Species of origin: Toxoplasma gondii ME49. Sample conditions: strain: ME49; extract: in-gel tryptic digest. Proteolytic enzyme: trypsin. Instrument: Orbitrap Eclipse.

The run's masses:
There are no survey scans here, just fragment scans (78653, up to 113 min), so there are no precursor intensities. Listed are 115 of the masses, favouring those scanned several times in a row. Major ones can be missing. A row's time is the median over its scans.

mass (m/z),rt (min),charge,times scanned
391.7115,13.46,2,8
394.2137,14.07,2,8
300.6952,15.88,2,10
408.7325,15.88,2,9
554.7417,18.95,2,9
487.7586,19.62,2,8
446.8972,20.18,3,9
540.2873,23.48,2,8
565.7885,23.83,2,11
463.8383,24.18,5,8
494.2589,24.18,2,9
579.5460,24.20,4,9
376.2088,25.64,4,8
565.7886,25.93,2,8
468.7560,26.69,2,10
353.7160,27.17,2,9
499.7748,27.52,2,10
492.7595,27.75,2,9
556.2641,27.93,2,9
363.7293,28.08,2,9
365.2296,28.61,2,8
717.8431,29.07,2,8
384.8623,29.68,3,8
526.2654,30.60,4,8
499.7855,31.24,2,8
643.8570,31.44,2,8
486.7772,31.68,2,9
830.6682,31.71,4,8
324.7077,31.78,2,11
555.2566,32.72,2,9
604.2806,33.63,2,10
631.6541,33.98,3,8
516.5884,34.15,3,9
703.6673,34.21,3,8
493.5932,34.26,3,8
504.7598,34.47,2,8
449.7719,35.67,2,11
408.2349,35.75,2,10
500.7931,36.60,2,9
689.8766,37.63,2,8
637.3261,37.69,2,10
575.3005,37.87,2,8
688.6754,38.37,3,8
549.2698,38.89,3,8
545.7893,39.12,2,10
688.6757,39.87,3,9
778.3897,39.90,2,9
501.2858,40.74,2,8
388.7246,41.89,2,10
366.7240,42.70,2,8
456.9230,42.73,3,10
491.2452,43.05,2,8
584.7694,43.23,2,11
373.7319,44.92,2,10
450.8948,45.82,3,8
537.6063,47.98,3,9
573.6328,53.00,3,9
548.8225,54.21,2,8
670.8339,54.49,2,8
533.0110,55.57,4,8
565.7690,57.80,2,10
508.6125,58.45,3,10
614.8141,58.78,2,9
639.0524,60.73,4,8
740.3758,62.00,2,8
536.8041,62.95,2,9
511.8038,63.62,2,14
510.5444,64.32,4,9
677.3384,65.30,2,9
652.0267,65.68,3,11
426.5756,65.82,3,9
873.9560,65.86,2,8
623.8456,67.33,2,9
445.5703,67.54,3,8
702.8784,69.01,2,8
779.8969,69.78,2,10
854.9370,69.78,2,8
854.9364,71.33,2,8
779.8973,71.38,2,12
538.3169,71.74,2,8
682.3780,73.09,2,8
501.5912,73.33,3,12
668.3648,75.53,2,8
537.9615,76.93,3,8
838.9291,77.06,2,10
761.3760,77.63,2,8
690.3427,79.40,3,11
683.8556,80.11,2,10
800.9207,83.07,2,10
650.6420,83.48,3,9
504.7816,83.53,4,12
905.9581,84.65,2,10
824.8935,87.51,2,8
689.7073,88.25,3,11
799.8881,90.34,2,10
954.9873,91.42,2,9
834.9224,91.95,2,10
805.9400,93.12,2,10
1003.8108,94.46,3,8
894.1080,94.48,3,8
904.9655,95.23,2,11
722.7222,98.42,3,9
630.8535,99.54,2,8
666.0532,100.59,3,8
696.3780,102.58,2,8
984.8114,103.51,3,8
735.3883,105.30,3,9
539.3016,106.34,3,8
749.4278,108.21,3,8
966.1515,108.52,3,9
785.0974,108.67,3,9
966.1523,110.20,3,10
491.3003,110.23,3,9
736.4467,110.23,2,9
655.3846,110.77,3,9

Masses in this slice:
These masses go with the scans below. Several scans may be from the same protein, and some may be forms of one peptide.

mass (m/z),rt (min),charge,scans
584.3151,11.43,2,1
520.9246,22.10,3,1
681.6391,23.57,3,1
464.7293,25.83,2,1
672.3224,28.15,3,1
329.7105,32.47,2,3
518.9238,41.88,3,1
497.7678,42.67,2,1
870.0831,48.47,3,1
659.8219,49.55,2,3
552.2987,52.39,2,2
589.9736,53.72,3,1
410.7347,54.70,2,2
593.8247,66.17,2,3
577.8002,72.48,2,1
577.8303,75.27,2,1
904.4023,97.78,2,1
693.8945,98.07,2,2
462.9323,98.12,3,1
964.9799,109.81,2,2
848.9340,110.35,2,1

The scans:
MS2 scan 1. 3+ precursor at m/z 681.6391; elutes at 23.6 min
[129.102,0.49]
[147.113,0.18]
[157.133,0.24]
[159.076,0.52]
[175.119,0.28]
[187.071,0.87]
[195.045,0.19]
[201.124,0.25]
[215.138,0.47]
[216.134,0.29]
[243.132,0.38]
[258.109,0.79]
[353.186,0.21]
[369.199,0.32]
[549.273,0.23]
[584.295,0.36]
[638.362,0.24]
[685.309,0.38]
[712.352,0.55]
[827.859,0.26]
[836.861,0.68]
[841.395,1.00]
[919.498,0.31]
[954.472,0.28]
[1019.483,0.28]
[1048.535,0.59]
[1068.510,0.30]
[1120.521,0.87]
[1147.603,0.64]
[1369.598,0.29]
Best hit: GEALSSEGDENIEQSQGHR (prob. 99%)
Protein: Alpha-1,3/1,6-mannosyltransferase ALG2 (TGME49_227790, S8F176)
Labelled peaks:
841.395,y7
187.071,b2
258.109,b3
836.861,y15(2+)
712.352,y6
159.076,a2
215.138,IE-CO internal
685.309,y12(2+)
243.132,IE internal
584.295,y5
369.199,y3
1068.510,y9
1369.598,y12
175.119,y1
954.472,y8
827.859,y15-H2O(2+)
201.124,LS internal
353.186,b4-H2O

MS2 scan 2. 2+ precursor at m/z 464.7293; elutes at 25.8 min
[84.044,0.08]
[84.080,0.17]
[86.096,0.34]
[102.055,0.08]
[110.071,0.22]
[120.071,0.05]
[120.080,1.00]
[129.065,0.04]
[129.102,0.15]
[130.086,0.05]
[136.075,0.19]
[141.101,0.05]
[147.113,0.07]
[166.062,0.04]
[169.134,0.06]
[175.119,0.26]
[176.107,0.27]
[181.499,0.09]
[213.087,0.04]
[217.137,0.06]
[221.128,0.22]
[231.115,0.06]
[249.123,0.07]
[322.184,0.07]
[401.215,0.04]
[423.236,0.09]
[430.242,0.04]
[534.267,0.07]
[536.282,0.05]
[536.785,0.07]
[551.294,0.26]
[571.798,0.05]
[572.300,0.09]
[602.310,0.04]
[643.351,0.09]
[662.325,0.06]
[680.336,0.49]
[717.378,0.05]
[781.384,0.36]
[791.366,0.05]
Best hit: FTEQTFR (prob. 99%)
Protein: Alpha-1,3/1,6-mannosyltransferase ALG2 (TGME49_227790, S8F176)
Labelled peaks:
120.080,F immonium
680.336,y5
781.384,y6
175.119,y1
551.294,y4
221.128,a2
423.236,y3
102.055,E immonium
84.044,E-H2O immonium
249.123,b2
322.184,y2
534.267,y4-NH3
662.325,y5-H2O
231.115,b2-H2O

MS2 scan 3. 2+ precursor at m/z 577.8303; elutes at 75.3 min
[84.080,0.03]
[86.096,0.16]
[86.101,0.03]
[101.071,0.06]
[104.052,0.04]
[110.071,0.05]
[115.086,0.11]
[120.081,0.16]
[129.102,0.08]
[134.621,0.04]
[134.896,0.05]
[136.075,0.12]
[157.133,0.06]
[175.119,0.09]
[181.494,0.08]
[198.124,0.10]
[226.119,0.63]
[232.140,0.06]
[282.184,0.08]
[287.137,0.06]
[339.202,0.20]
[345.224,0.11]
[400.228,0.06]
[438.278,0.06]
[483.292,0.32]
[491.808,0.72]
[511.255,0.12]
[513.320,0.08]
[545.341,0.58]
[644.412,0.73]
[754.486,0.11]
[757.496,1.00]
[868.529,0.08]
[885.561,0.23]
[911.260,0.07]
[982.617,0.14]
Best hit: GDPQLVSLLGR (prob. 99%)
Protein: guanylate cyclase (TGME49_254370, S8GT16)
Labelled peaks:
757.496,y7
644.412,y6
491.808,y9(2+)
226.119,PQ internal
545.341,y5
483.292,y9-NH3(2+)
885.561,y8
339.202,PQL internal
86.096,L/I immonium
982.617,y9
511.255,b5
345.224,y3
198.124,PQ-CO internal
175.119,y1
868.529,y8-NH3
232.140,y2
101.071,Q immonium

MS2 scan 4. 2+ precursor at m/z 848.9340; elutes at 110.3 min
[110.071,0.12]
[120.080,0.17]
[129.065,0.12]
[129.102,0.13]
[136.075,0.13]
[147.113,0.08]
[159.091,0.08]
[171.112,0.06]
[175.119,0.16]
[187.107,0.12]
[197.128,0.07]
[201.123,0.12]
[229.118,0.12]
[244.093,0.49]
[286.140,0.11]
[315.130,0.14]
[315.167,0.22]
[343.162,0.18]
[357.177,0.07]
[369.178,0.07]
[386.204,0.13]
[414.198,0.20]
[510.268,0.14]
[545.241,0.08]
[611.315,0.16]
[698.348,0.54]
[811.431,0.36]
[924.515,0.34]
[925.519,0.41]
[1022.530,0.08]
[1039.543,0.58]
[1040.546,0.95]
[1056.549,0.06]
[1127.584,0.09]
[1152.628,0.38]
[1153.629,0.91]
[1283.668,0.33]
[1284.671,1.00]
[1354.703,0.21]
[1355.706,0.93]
Best hit: GADVAMLDLLSTSFTR (prob. 99%)
Protein: guanylate cyclase (TGME49_254370, S8GT16)
Labelled peaks:
1039.543,y9
698.348,y6
244.093,b3
1152.628,y10
811.431,y7
924.515,y8
1283.668,y11
315.167,a4
1354.703,y12
414.198,b5
343.162,b4
120.080,F immonium
611.315,y5
175.119,y1
510.268,y4
386.204,a5
201.123,LS internal
129.065,b2
229.118,LD internal
286.140,ADV internal
545.241,b6
357.177,ADVA internal
171.112,VA internal

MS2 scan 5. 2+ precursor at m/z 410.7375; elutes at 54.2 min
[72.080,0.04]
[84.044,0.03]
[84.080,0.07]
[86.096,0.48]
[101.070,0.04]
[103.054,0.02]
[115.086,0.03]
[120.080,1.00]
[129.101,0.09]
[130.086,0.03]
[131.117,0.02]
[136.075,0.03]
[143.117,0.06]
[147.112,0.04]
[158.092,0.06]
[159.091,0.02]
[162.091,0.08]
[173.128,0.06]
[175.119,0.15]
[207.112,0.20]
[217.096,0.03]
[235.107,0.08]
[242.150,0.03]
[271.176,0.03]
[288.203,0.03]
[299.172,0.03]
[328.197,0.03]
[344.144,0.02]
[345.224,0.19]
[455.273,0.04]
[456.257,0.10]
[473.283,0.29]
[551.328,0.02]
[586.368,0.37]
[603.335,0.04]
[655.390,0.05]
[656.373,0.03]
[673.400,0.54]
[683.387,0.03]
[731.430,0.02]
Best hit: FSLQGLR (prob. 99%)
Protein: guanylate cyclase (TGME49_254370, S8GT16)
Labelled peaks:
120.080,F immonium
673.400,y6
86.096,L/I immonium
586.368,y5
473.283,y4
207.112,a2
345.224,y3
175.119,y1
456.257,y4-NH3
235.107,b2
158.092,y1-NH3
655.390,y6-H2O
455.273,y4-H2O
101.070,Q immonium
328.197,y3-NH3
288.203,y2
271.176,y2-NH3
217.096,b2-H2O
656.373,y6-NH3
84.044,Q-NH3 immonium
299.172,LQG internal
242.150,LQ internal

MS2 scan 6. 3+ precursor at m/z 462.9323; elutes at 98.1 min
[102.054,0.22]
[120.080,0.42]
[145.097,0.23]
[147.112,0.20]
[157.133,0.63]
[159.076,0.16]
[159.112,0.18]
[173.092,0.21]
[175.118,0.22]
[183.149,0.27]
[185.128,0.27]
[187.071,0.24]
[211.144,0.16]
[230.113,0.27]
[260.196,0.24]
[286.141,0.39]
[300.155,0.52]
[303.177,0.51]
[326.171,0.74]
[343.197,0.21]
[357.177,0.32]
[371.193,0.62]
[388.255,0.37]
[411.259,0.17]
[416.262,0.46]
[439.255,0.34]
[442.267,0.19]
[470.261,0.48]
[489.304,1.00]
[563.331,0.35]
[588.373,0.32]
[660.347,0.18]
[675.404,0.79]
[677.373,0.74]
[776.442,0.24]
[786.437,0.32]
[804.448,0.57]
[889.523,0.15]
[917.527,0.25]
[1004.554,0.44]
Best hit: ATPLDIVNFIQR (prob. 90%)
Protein: guanylate cyclase (TGME49_254370, S8GT16)
Labelled peaks:
326.171,PLD internal
677.373,y5
303.177,y2
416.262,y3
1004.554,y8
120.080,F immonium
563.331,y4
439.255,PLDI internal
776.442,y6
145.097,a2
175.118,y1
173.092,b2
660.347,y5-NH3
889.523,y7

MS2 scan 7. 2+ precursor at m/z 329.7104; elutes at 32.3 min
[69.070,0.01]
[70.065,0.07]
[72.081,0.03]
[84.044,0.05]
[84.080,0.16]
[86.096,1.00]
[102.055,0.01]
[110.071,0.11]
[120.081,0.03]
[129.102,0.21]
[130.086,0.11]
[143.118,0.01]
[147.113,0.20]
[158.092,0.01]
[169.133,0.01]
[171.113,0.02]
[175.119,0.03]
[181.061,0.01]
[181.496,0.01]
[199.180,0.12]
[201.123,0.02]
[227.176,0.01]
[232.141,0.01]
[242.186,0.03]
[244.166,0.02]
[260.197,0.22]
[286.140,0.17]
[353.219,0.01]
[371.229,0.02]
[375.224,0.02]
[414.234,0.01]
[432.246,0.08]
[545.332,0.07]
Best hit: unidentified

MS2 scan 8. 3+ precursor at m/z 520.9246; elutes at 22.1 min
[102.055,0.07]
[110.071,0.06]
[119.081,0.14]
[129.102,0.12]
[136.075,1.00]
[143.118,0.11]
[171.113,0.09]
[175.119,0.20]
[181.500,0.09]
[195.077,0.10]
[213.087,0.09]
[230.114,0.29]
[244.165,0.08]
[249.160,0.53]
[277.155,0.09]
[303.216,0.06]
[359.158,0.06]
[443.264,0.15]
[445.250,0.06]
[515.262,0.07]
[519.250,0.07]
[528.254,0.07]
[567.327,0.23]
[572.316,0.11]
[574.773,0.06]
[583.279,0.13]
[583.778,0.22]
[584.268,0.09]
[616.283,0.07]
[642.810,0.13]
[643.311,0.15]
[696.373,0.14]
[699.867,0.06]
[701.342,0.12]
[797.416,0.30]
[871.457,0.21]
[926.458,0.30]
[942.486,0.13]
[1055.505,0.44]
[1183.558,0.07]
Best hit: YLTQEETETYKR (prob. 99%)
Protein: guanylate cyclase (TGME49_254370, S8GT16)
Labelled peaks:
136.075,Y immonium
249.160,a2
1055.505,y8
797.416,y6
926.458,y7
230.114,TQ internal
567.327,y4
583.778,y9-NH3(2+)
175.119,y1
643.311,y10(2+) iso1
696.373,y5
642.810,y10(2+)
583.279,y9-H2O(2+)
277.155,b2
519.250,y8-H2O(2+)
1183.558,y9
528.254,y8(2+)
102.055,E immonium
303.216,y2
359.158,TQE internal

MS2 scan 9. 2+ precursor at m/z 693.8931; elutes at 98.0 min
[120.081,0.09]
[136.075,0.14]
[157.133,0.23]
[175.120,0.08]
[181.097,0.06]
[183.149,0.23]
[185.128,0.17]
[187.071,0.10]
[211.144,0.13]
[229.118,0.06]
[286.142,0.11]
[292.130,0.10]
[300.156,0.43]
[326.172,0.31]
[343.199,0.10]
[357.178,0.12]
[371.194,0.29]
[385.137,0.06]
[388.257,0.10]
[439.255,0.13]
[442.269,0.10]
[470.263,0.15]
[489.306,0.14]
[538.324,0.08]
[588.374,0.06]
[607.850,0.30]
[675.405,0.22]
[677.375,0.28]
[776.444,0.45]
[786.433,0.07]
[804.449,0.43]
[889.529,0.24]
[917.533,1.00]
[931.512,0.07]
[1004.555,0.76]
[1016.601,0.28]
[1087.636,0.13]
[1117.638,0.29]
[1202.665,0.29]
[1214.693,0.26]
Same neutral mass as scan 6, in a different charge state and at about the same time. Shared peaks include scan 6's y1, y5, y6, y7 and y8.
Best hit: ATPLDIVNFIQR (prob. 99%)
Protein: guanylate cyclase (TGME49_254370, S8GT16)
Labelled peaks:
1004.555,y8
776.444,y6
326.172,PLD internal
607.850,y10(2+)
1117.638,y9
677.375,y5
1214.693,y10
889.529,y7
439.255,PLDI internal
120.081,F immonium
175.120,y1
538.324,PLDIV internal

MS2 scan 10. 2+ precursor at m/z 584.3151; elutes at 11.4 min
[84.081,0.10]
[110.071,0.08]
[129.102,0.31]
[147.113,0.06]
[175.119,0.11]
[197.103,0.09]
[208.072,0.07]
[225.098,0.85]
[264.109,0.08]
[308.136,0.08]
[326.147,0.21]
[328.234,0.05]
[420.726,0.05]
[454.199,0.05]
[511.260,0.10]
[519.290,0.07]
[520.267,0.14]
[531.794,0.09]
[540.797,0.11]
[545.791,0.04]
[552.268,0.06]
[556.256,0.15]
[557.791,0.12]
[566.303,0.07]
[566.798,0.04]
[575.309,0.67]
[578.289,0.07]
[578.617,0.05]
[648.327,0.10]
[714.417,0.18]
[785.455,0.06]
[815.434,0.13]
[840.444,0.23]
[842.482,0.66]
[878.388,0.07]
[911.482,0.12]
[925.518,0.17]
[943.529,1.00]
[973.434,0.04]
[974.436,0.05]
Best hit: SHTGAGGLRPSK (prob. 99%)
Protein: guanylate cyclase (TGME49_254370, S8GT16)
Labelled peaks:
943.529,y10
225.098,b2
575.309,parent-H2O(2+)
842.482,y9
129.102,y1-H2O
326.147,b3
714.417,y7
925.518,y10-H2O
540.797,y11(2+)
511.260,b11(2+)
84.081,K-NH3 immonium
531.794,y11-H2O(2+)
197.103,a2
308.136,b3-H2O
110.071,H immonium
785.455,y8
147.113,y1
454.199,b5

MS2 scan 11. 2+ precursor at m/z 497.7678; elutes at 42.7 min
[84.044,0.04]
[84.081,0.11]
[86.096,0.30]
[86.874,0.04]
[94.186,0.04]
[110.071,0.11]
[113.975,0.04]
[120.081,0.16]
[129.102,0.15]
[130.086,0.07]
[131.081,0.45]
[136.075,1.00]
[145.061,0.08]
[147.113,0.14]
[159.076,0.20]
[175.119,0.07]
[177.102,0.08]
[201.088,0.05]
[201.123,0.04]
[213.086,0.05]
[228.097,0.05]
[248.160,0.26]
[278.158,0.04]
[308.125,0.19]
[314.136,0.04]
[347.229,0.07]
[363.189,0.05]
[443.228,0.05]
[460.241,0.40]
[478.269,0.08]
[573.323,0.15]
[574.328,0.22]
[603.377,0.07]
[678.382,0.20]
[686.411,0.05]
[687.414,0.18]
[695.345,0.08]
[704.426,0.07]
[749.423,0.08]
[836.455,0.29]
Best hit: SASASLMSLK (prob. 99%)
Protein: guanylate cyclase (TGME49_254370, S8GT16)
Labelled peaks:
131.081,a2
86.096,L/I immonium
836.455,y8
574.328,y5-NH3
678.382,y6
159.076,b2
129.102,y1-H2O
147.113,y1
84.081,K-NH3 immonium
749.423,y7
478.269,y4
130.086,y1-NH3
347.229,y3
228.097,b3-H2O

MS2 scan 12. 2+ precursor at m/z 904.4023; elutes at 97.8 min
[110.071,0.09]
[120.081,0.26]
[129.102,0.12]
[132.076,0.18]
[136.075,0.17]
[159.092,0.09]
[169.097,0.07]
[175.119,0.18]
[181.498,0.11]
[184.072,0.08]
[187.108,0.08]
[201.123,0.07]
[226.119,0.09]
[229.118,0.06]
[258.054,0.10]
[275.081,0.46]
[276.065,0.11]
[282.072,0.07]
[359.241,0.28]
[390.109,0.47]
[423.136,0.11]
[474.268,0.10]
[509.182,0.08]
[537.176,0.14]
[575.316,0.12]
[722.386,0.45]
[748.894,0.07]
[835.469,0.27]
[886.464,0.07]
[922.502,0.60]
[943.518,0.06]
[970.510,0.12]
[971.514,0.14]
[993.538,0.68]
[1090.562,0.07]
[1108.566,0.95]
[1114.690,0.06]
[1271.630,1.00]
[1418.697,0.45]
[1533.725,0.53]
Best hit: NC(cam)DFYDASIFTDLAR (prob. 99%)
Protein: guanylate cyclase (TGME49_254370, S8GT16)
Labelled peaks:
1271.630,y11
1108.566,y10
993.538,y9
922.502,y8
1533.725,y13
390.109,b3
275.081,b2
1418.697,y12
722.386,y6
359.241,y3
835.469,y7
120.081,F immonium
175.119,y1
136.075,Y immonium
537.176,b4
575.316,y5
276.065,C(cam)D internal
423.136,C(cam)DF internal
474.268,y4
258.054,b2-NH3
509.182,a4
201.123,SI internal
1090.562,y10-H2O
229.118,DL internal

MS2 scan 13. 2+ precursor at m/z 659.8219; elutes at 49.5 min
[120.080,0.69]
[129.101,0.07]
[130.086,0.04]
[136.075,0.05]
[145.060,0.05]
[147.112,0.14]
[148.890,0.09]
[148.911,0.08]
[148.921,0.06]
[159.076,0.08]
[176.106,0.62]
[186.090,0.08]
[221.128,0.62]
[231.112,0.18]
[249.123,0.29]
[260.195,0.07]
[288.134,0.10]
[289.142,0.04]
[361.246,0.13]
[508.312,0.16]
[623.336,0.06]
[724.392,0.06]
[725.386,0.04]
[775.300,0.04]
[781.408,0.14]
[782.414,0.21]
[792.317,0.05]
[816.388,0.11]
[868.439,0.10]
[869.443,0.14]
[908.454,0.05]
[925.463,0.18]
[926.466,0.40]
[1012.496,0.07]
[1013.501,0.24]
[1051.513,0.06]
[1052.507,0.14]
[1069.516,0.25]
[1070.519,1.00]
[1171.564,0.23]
Best hit: FTGSVMPSTYTK (prob. 90%)
Protein: guanylate cyclase (TGME49_254370, S8GT16)
Labelled peaks:
1070.519,y10
120.080,F immonium
221.128,a2
926.466,y8
249.123,b2
1013.501,y9
1171.564,y11
231.112,b2-H2O
1052.507,y10-H2O
147.112,y1
288.134,b3-H2O
159.076,TG internal
129.101,y1-H2O
136.075,Y immonium
145.060,GS internal
908.454,y8-H2O
130.086,y1-NH3

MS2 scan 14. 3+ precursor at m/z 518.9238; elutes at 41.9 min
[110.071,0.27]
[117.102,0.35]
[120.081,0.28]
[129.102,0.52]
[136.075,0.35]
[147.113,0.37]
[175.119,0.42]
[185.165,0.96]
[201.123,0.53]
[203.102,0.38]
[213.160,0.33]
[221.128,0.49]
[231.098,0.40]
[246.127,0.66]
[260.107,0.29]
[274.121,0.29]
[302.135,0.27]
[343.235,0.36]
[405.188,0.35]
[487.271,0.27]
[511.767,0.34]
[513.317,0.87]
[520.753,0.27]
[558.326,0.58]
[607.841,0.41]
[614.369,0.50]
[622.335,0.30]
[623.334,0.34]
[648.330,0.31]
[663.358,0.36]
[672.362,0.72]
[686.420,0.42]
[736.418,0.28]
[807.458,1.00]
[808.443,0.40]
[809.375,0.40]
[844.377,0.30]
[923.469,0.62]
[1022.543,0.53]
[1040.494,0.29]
Best hit: VC(cam)C(cam)IVDGHTPQLR (prob. 99%)
Protein: guanylate cyclase (TGME49_254370, S8GT16)
Labelled peaks:
513.317,y4
923.469,y8
1022.543,y9
614.369,y5
175.119,y1
808.443,y7
511.767,y9(2+)
648.330,y11(2+)
260.107,b2
110.071,H immonium

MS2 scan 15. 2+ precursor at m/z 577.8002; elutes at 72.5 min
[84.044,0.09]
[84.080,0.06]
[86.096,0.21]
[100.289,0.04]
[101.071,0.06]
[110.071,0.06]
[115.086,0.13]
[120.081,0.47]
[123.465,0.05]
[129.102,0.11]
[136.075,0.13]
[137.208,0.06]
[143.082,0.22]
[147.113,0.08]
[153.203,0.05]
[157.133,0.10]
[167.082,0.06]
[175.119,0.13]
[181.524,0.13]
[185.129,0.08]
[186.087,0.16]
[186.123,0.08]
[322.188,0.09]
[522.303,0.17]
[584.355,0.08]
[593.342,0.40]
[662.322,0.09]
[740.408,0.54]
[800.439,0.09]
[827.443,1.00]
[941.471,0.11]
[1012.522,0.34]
Best hit: AAGQSFASLFR (prob. 99%)
Protein: guanylate cyclase (TGME49_254370, S8GT16)
Labelled peaks:
827.443,y7
740.408,y6
120.081,F immonium
593.342,y5
1012.522,y9
143.082,b2
86.096,L/I immonium
522.303,y4
186.087,GQ internal
115.086,a2
175.119,y1
84.044,Q-NH3 immonium
322.188,y2
101.071,Q immonium

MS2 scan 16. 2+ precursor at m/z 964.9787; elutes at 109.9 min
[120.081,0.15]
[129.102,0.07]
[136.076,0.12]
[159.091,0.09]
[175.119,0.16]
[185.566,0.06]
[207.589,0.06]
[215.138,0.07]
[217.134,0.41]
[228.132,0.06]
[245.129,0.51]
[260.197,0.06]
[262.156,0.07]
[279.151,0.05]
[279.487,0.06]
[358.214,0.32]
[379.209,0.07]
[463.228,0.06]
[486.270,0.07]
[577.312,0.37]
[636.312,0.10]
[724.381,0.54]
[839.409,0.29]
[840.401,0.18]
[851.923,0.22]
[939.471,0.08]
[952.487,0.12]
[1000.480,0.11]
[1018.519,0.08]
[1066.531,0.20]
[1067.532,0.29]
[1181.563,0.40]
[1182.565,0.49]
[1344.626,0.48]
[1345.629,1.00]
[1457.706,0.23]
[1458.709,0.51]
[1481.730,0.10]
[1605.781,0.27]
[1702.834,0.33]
Best hit: AGVPFLYDNIDFPTGFR (prob. 99%)
Protein: guanylate cyclase (TGME49_254370, S8GT16)
Labelled peaks:
724.381,y6
1182.565,y10 iso1
1344.626,y11
1181.563,y10
577.312,y5
358.214,PFL internal
839.409,y7
1457.706,y12
1066.531,y9
175.119,y1
120.081,F immonium
952.487,y8
136.076,Y immonium
379.209,y3
228.132,b3
463.228,y4-NH3

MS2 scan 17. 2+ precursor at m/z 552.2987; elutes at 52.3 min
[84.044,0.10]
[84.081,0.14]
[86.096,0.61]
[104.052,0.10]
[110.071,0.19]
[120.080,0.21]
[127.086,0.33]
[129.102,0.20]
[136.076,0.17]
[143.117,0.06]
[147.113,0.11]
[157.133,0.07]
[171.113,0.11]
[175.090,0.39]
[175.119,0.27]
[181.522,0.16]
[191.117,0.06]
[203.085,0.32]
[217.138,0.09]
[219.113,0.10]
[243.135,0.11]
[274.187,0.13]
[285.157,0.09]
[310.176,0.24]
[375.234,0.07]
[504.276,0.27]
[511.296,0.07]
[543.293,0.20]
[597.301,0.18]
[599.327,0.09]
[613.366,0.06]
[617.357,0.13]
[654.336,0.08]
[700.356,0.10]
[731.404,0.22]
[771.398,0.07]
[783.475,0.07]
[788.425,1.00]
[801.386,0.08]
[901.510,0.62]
Best hit: AMIGNITEVR (prob. 99%)
Protein: guanylate cyclase (TGME49_254370, S8GT16)
Labelled peaks:
788.425,y7
901.510,y8
86.096,L/I immonium
175.090,a2
203.085,b2
504.276,y4
175.119,y1
731.404,y6
543.293,parent-H2O(2+)
617.357,y5
274.187,y2
171.113,IG internal
84.044,E-H2O immonium
104.052,M immonium
285.157,IGN internal
771.398,y7-NH3
143.117,IG-CO internal

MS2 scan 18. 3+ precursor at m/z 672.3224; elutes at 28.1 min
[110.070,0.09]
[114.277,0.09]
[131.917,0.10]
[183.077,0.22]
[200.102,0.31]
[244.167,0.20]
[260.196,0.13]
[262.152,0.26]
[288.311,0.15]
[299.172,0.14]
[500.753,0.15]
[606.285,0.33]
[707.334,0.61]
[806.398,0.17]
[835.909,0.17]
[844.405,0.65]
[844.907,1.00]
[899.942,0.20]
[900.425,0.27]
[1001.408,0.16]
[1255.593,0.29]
Best hit: AQQPPTHGGFSTVTGTGESR (prob. 90%)
Protein: guanylate cyclase (TGME49_254370, S8GT16)
Labelled peaks:
844.907,y17(2+) iso1
844.405,y17(2+)
707.334,y7
606.285,y6
200.102,b2
1255.593,y13
262.152,y2
183.077,b2-NH3
806.398,y8
110.070,H immonium

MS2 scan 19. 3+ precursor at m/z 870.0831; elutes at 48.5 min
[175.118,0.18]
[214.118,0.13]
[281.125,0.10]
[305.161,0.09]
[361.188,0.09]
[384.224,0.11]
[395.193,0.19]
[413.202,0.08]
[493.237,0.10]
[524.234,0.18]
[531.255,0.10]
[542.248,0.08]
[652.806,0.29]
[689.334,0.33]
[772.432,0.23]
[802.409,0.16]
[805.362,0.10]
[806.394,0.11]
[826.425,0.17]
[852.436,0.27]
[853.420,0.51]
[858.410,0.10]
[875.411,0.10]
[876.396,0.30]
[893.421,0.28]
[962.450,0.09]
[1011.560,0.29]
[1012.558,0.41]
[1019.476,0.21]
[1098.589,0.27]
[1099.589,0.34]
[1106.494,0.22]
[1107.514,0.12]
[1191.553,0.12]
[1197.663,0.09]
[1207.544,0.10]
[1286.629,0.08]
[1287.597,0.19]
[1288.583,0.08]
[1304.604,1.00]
Best hit: QGQGHGSLGAPGSGLPTSGC(cam)LGGAGGSGAR (prob. 90%)
Protein: guanylate cyclase (TGME49_254370, S8GT16)
Labelled peaks:
1304.604,y15
689.334,y9
876.396,b10-NH3
652.806,y15(2+)
893.421,b10
1106.494,y13
1019.476,y12
1287.597,b15-NH3
175.118,y1
802.409,y10
1191.553,b14
858.410,y20(2+)
1207.544,y14
875.411,b10-H2O
805.362,b9-NH3
962.450,y11
1286.629,b15-H2O

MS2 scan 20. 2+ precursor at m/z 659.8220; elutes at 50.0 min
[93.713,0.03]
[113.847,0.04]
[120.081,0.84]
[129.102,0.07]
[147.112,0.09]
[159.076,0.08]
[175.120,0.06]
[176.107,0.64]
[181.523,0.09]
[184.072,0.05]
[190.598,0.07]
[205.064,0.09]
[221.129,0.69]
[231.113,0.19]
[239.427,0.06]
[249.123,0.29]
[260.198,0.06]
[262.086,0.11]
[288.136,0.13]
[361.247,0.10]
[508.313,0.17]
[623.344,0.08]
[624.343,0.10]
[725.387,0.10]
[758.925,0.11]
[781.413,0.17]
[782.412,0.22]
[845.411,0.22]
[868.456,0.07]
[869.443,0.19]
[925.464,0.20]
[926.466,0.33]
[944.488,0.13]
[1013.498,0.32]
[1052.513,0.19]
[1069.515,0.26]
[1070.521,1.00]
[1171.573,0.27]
Same precursor as scan 13. Shared peaks include that scan's b2, y1, y8, y9, y10 and y11.
Best hit: FTGSVMPSTYTK (prob. 90%)
Protein: guanylate cyclase (TGME49_254370, S8GT16)
Labelled peaks:
1070.521,y10
120.081,F immonium
221.129,a2
926.466,y8
1013.498,y9
249.123,b2
1171.573,y11
231.113,b2-H2O
1052.513,y10-H2O
288.136,b3-H2O
147.112,y1
159.076,TG internal
129.102,y1-H2O

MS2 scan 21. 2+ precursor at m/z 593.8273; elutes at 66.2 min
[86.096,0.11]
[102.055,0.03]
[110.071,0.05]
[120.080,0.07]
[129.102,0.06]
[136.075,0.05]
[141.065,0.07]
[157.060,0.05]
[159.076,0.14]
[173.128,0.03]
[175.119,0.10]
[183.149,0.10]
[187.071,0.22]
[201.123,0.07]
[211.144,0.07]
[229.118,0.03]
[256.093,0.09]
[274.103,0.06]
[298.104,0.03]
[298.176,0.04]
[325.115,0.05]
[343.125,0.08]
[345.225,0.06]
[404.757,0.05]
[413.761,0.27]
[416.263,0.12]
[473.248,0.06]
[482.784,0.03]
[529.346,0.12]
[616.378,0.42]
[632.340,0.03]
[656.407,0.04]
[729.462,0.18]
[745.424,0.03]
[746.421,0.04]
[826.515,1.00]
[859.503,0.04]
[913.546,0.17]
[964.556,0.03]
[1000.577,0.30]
Best hit: GESSPLSIAGIR (prob. 99%)
Protein: guanylate cyclase (TGME49_254370, S8GT16)
Labelled peaks:
826.515,y8
616.378,y6
1000.577,y10
413.761,y8(2+)
187.071,b2
729.462,y7
913.546,y9
159.076,a2
416.263,y4
529.346,y5
86.096,L/I immonium
175.119,y1
183.149,PL-CO internal
256.093,b3-H2O
343.125,b4-H2O
211.144,PL internal
201.123,LS internal
274.103,b3
345.225,y3
404.757,y8-H2O(2+)
298.176,SPL internal
102.055,E immonium
173.128,LS-CO internal

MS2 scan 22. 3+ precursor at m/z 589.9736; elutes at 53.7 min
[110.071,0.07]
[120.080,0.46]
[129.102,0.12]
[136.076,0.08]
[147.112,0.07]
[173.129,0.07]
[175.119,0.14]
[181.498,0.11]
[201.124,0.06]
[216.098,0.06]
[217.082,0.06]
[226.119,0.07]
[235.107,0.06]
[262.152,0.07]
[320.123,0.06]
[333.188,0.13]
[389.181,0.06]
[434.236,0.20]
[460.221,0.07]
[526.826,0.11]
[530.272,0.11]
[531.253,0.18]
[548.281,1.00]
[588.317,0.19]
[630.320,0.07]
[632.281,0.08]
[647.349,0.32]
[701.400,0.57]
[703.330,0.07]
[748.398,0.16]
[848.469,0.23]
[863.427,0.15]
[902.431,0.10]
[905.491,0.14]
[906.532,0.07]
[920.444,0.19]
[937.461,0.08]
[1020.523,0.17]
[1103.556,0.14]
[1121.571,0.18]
Best hit: KPQYALFGDTVNTASR (prob. 99%)
Protein: guanylate cyclase (TGME49_254370, S8GT16)
Labelled peaks:
548.281,y5
701.400,b6
120.080,F immonium
647.349,y6
848.469,b7
434.236,y4
588.317,b5
920.444,y9
1121.571,b10
531.253,y5-NH3
1020.523,b9
748.398,y7
863.427,y8
905.491,b8
1103.556,b10-H2O
175.119,y1
333.188,y3
530.272,y5-H2O
902.431,y9-H2O
136.076,Y immonium
630.320,y6-NH3
460.221,PQYA internal
262.152,y2
173.129,TV-CO internal
226.119,PQ internal
217.082,DT internal
201.124,TV internal
320.123,FGD internal
235.107,YA internal
389.181,PQY internal
216.098,NT internal

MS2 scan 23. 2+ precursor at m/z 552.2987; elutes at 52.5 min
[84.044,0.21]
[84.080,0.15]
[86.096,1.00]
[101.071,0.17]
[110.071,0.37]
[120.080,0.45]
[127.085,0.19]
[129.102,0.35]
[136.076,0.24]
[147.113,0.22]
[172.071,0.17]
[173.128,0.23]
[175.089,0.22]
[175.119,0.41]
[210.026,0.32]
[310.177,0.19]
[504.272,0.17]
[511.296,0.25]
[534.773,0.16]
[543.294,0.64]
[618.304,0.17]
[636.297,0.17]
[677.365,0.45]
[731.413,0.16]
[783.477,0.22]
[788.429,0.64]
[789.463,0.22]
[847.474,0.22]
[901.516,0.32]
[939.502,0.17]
Same precursor as scan 17 and at about the same time. The peaks in common include scan 17's y1, y4, y6, y7 and y8.
Best hit: AMIGNITEVR (prob. 99%)
Protein: guanylate cyclase (TGME49_254370, S8GT16)
Labelled peaks:
86.096,L/I immonium
788.429,y7
543.294,parent-H2O(2+)
175.119,y1
901.516,y8
175.089,a2
84.044,E-H2O immonium
172.071,GN internal
504.272,y4
731.413,y6

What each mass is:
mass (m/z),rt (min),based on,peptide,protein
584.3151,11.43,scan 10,SHTGAGGLRPSK,guanylate cyclase (S8GT16)
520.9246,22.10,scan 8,YLTQEETETYKR,guanylate cyclase (S8GT16)
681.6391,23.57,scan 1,GEALSSEGDENIEQSQGHR,"Alpha-1,3/1,6-mannosyltransferase ALG2 (S8F176)"
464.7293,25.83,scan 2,FTEQTFR,"Alpha-1,3/1,6-mannosyltransferase ALG2 (S8F176)"
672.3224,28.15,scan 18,AQQPPTHGGFSTVTGTGESR,guanylate cyclase (S8GT16)
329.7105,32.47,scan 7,not assigned,-
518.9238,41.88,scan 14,VC(cam)C(cam)IVDGHTPQLR,guanylate cyclase (S8GT16)
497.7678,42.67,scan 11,SASASLMSLK,guanylate cyclase (S8GT16)
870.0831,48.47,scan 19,QGQGHGSLGAPGSGLPTSGC(cam)LGGAGGSGAR,guanylate cyclase (S8GT16)
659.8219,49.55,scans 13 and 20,FTGSVMPSTYTK,guanylate cyclase (S8GT16)
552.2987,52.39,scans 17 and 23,AMIGNITEVR,guanylate cyclase (S8GT16)
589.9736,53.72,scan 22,KPQYALFGDTVNTASR,guanylate cyclase (S8GT16)
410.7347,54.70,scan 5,FSLQGLR,guanylate cyclase (S8GT16)
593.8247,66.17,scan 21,GESSPLSIAGIR,guanylate cyclase (S8GT16)
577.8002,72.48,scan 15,AAGQSFASLFR,guanylate cyclase (S8GT16)
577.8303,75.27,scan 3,GDPQLVSLLGR,guanylate cyclase (S8GT16)
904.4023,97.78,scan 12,NC(cam)DFYDASIFTDLAR,guanylate cyclase (S8GT16)
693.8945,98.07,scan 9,ATPLDIVNFIQR,guanylate cyclase (S8GT16)
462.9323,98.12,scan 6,ATPLDIVNFIQR,guanylate cyclase (S8GT16)
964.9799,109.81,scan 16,AGVPFLYDNIDFPTGFR,guanylate cyclase (S8GT16)
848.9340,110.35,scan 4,GADVAMLDLLSTSFTR,guanylate cyclase (S8GT16)

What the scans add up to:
- Scans 1 and 2: 2 peptides of Alpha-1,3/1,6-mannosyltransferase ALG2 (TGME49_227790, S8F176). These scans cover residues 5-23 and 223-229 of its 462 residues.
- Scans 3, 4, 5, 6, 8, 9, 10, 11, 12, 13, 14, 15, 16, 17, 18, 19, 20, 21, 22 and 23: 17 peptides of guanylate cyclase (TGME49_254370, S8GT16). These scans cover residues 211-223, 284-295, 322-333, 700-711, 1198-1214, 1225-1239, 1359-1399, 1509-1520, 1583-1592, 1636-1655, 1738-1753, 1993-1999, 2007-2018, 3133-3148, 3611-3621 and 4105-4114 of its 4367 residues.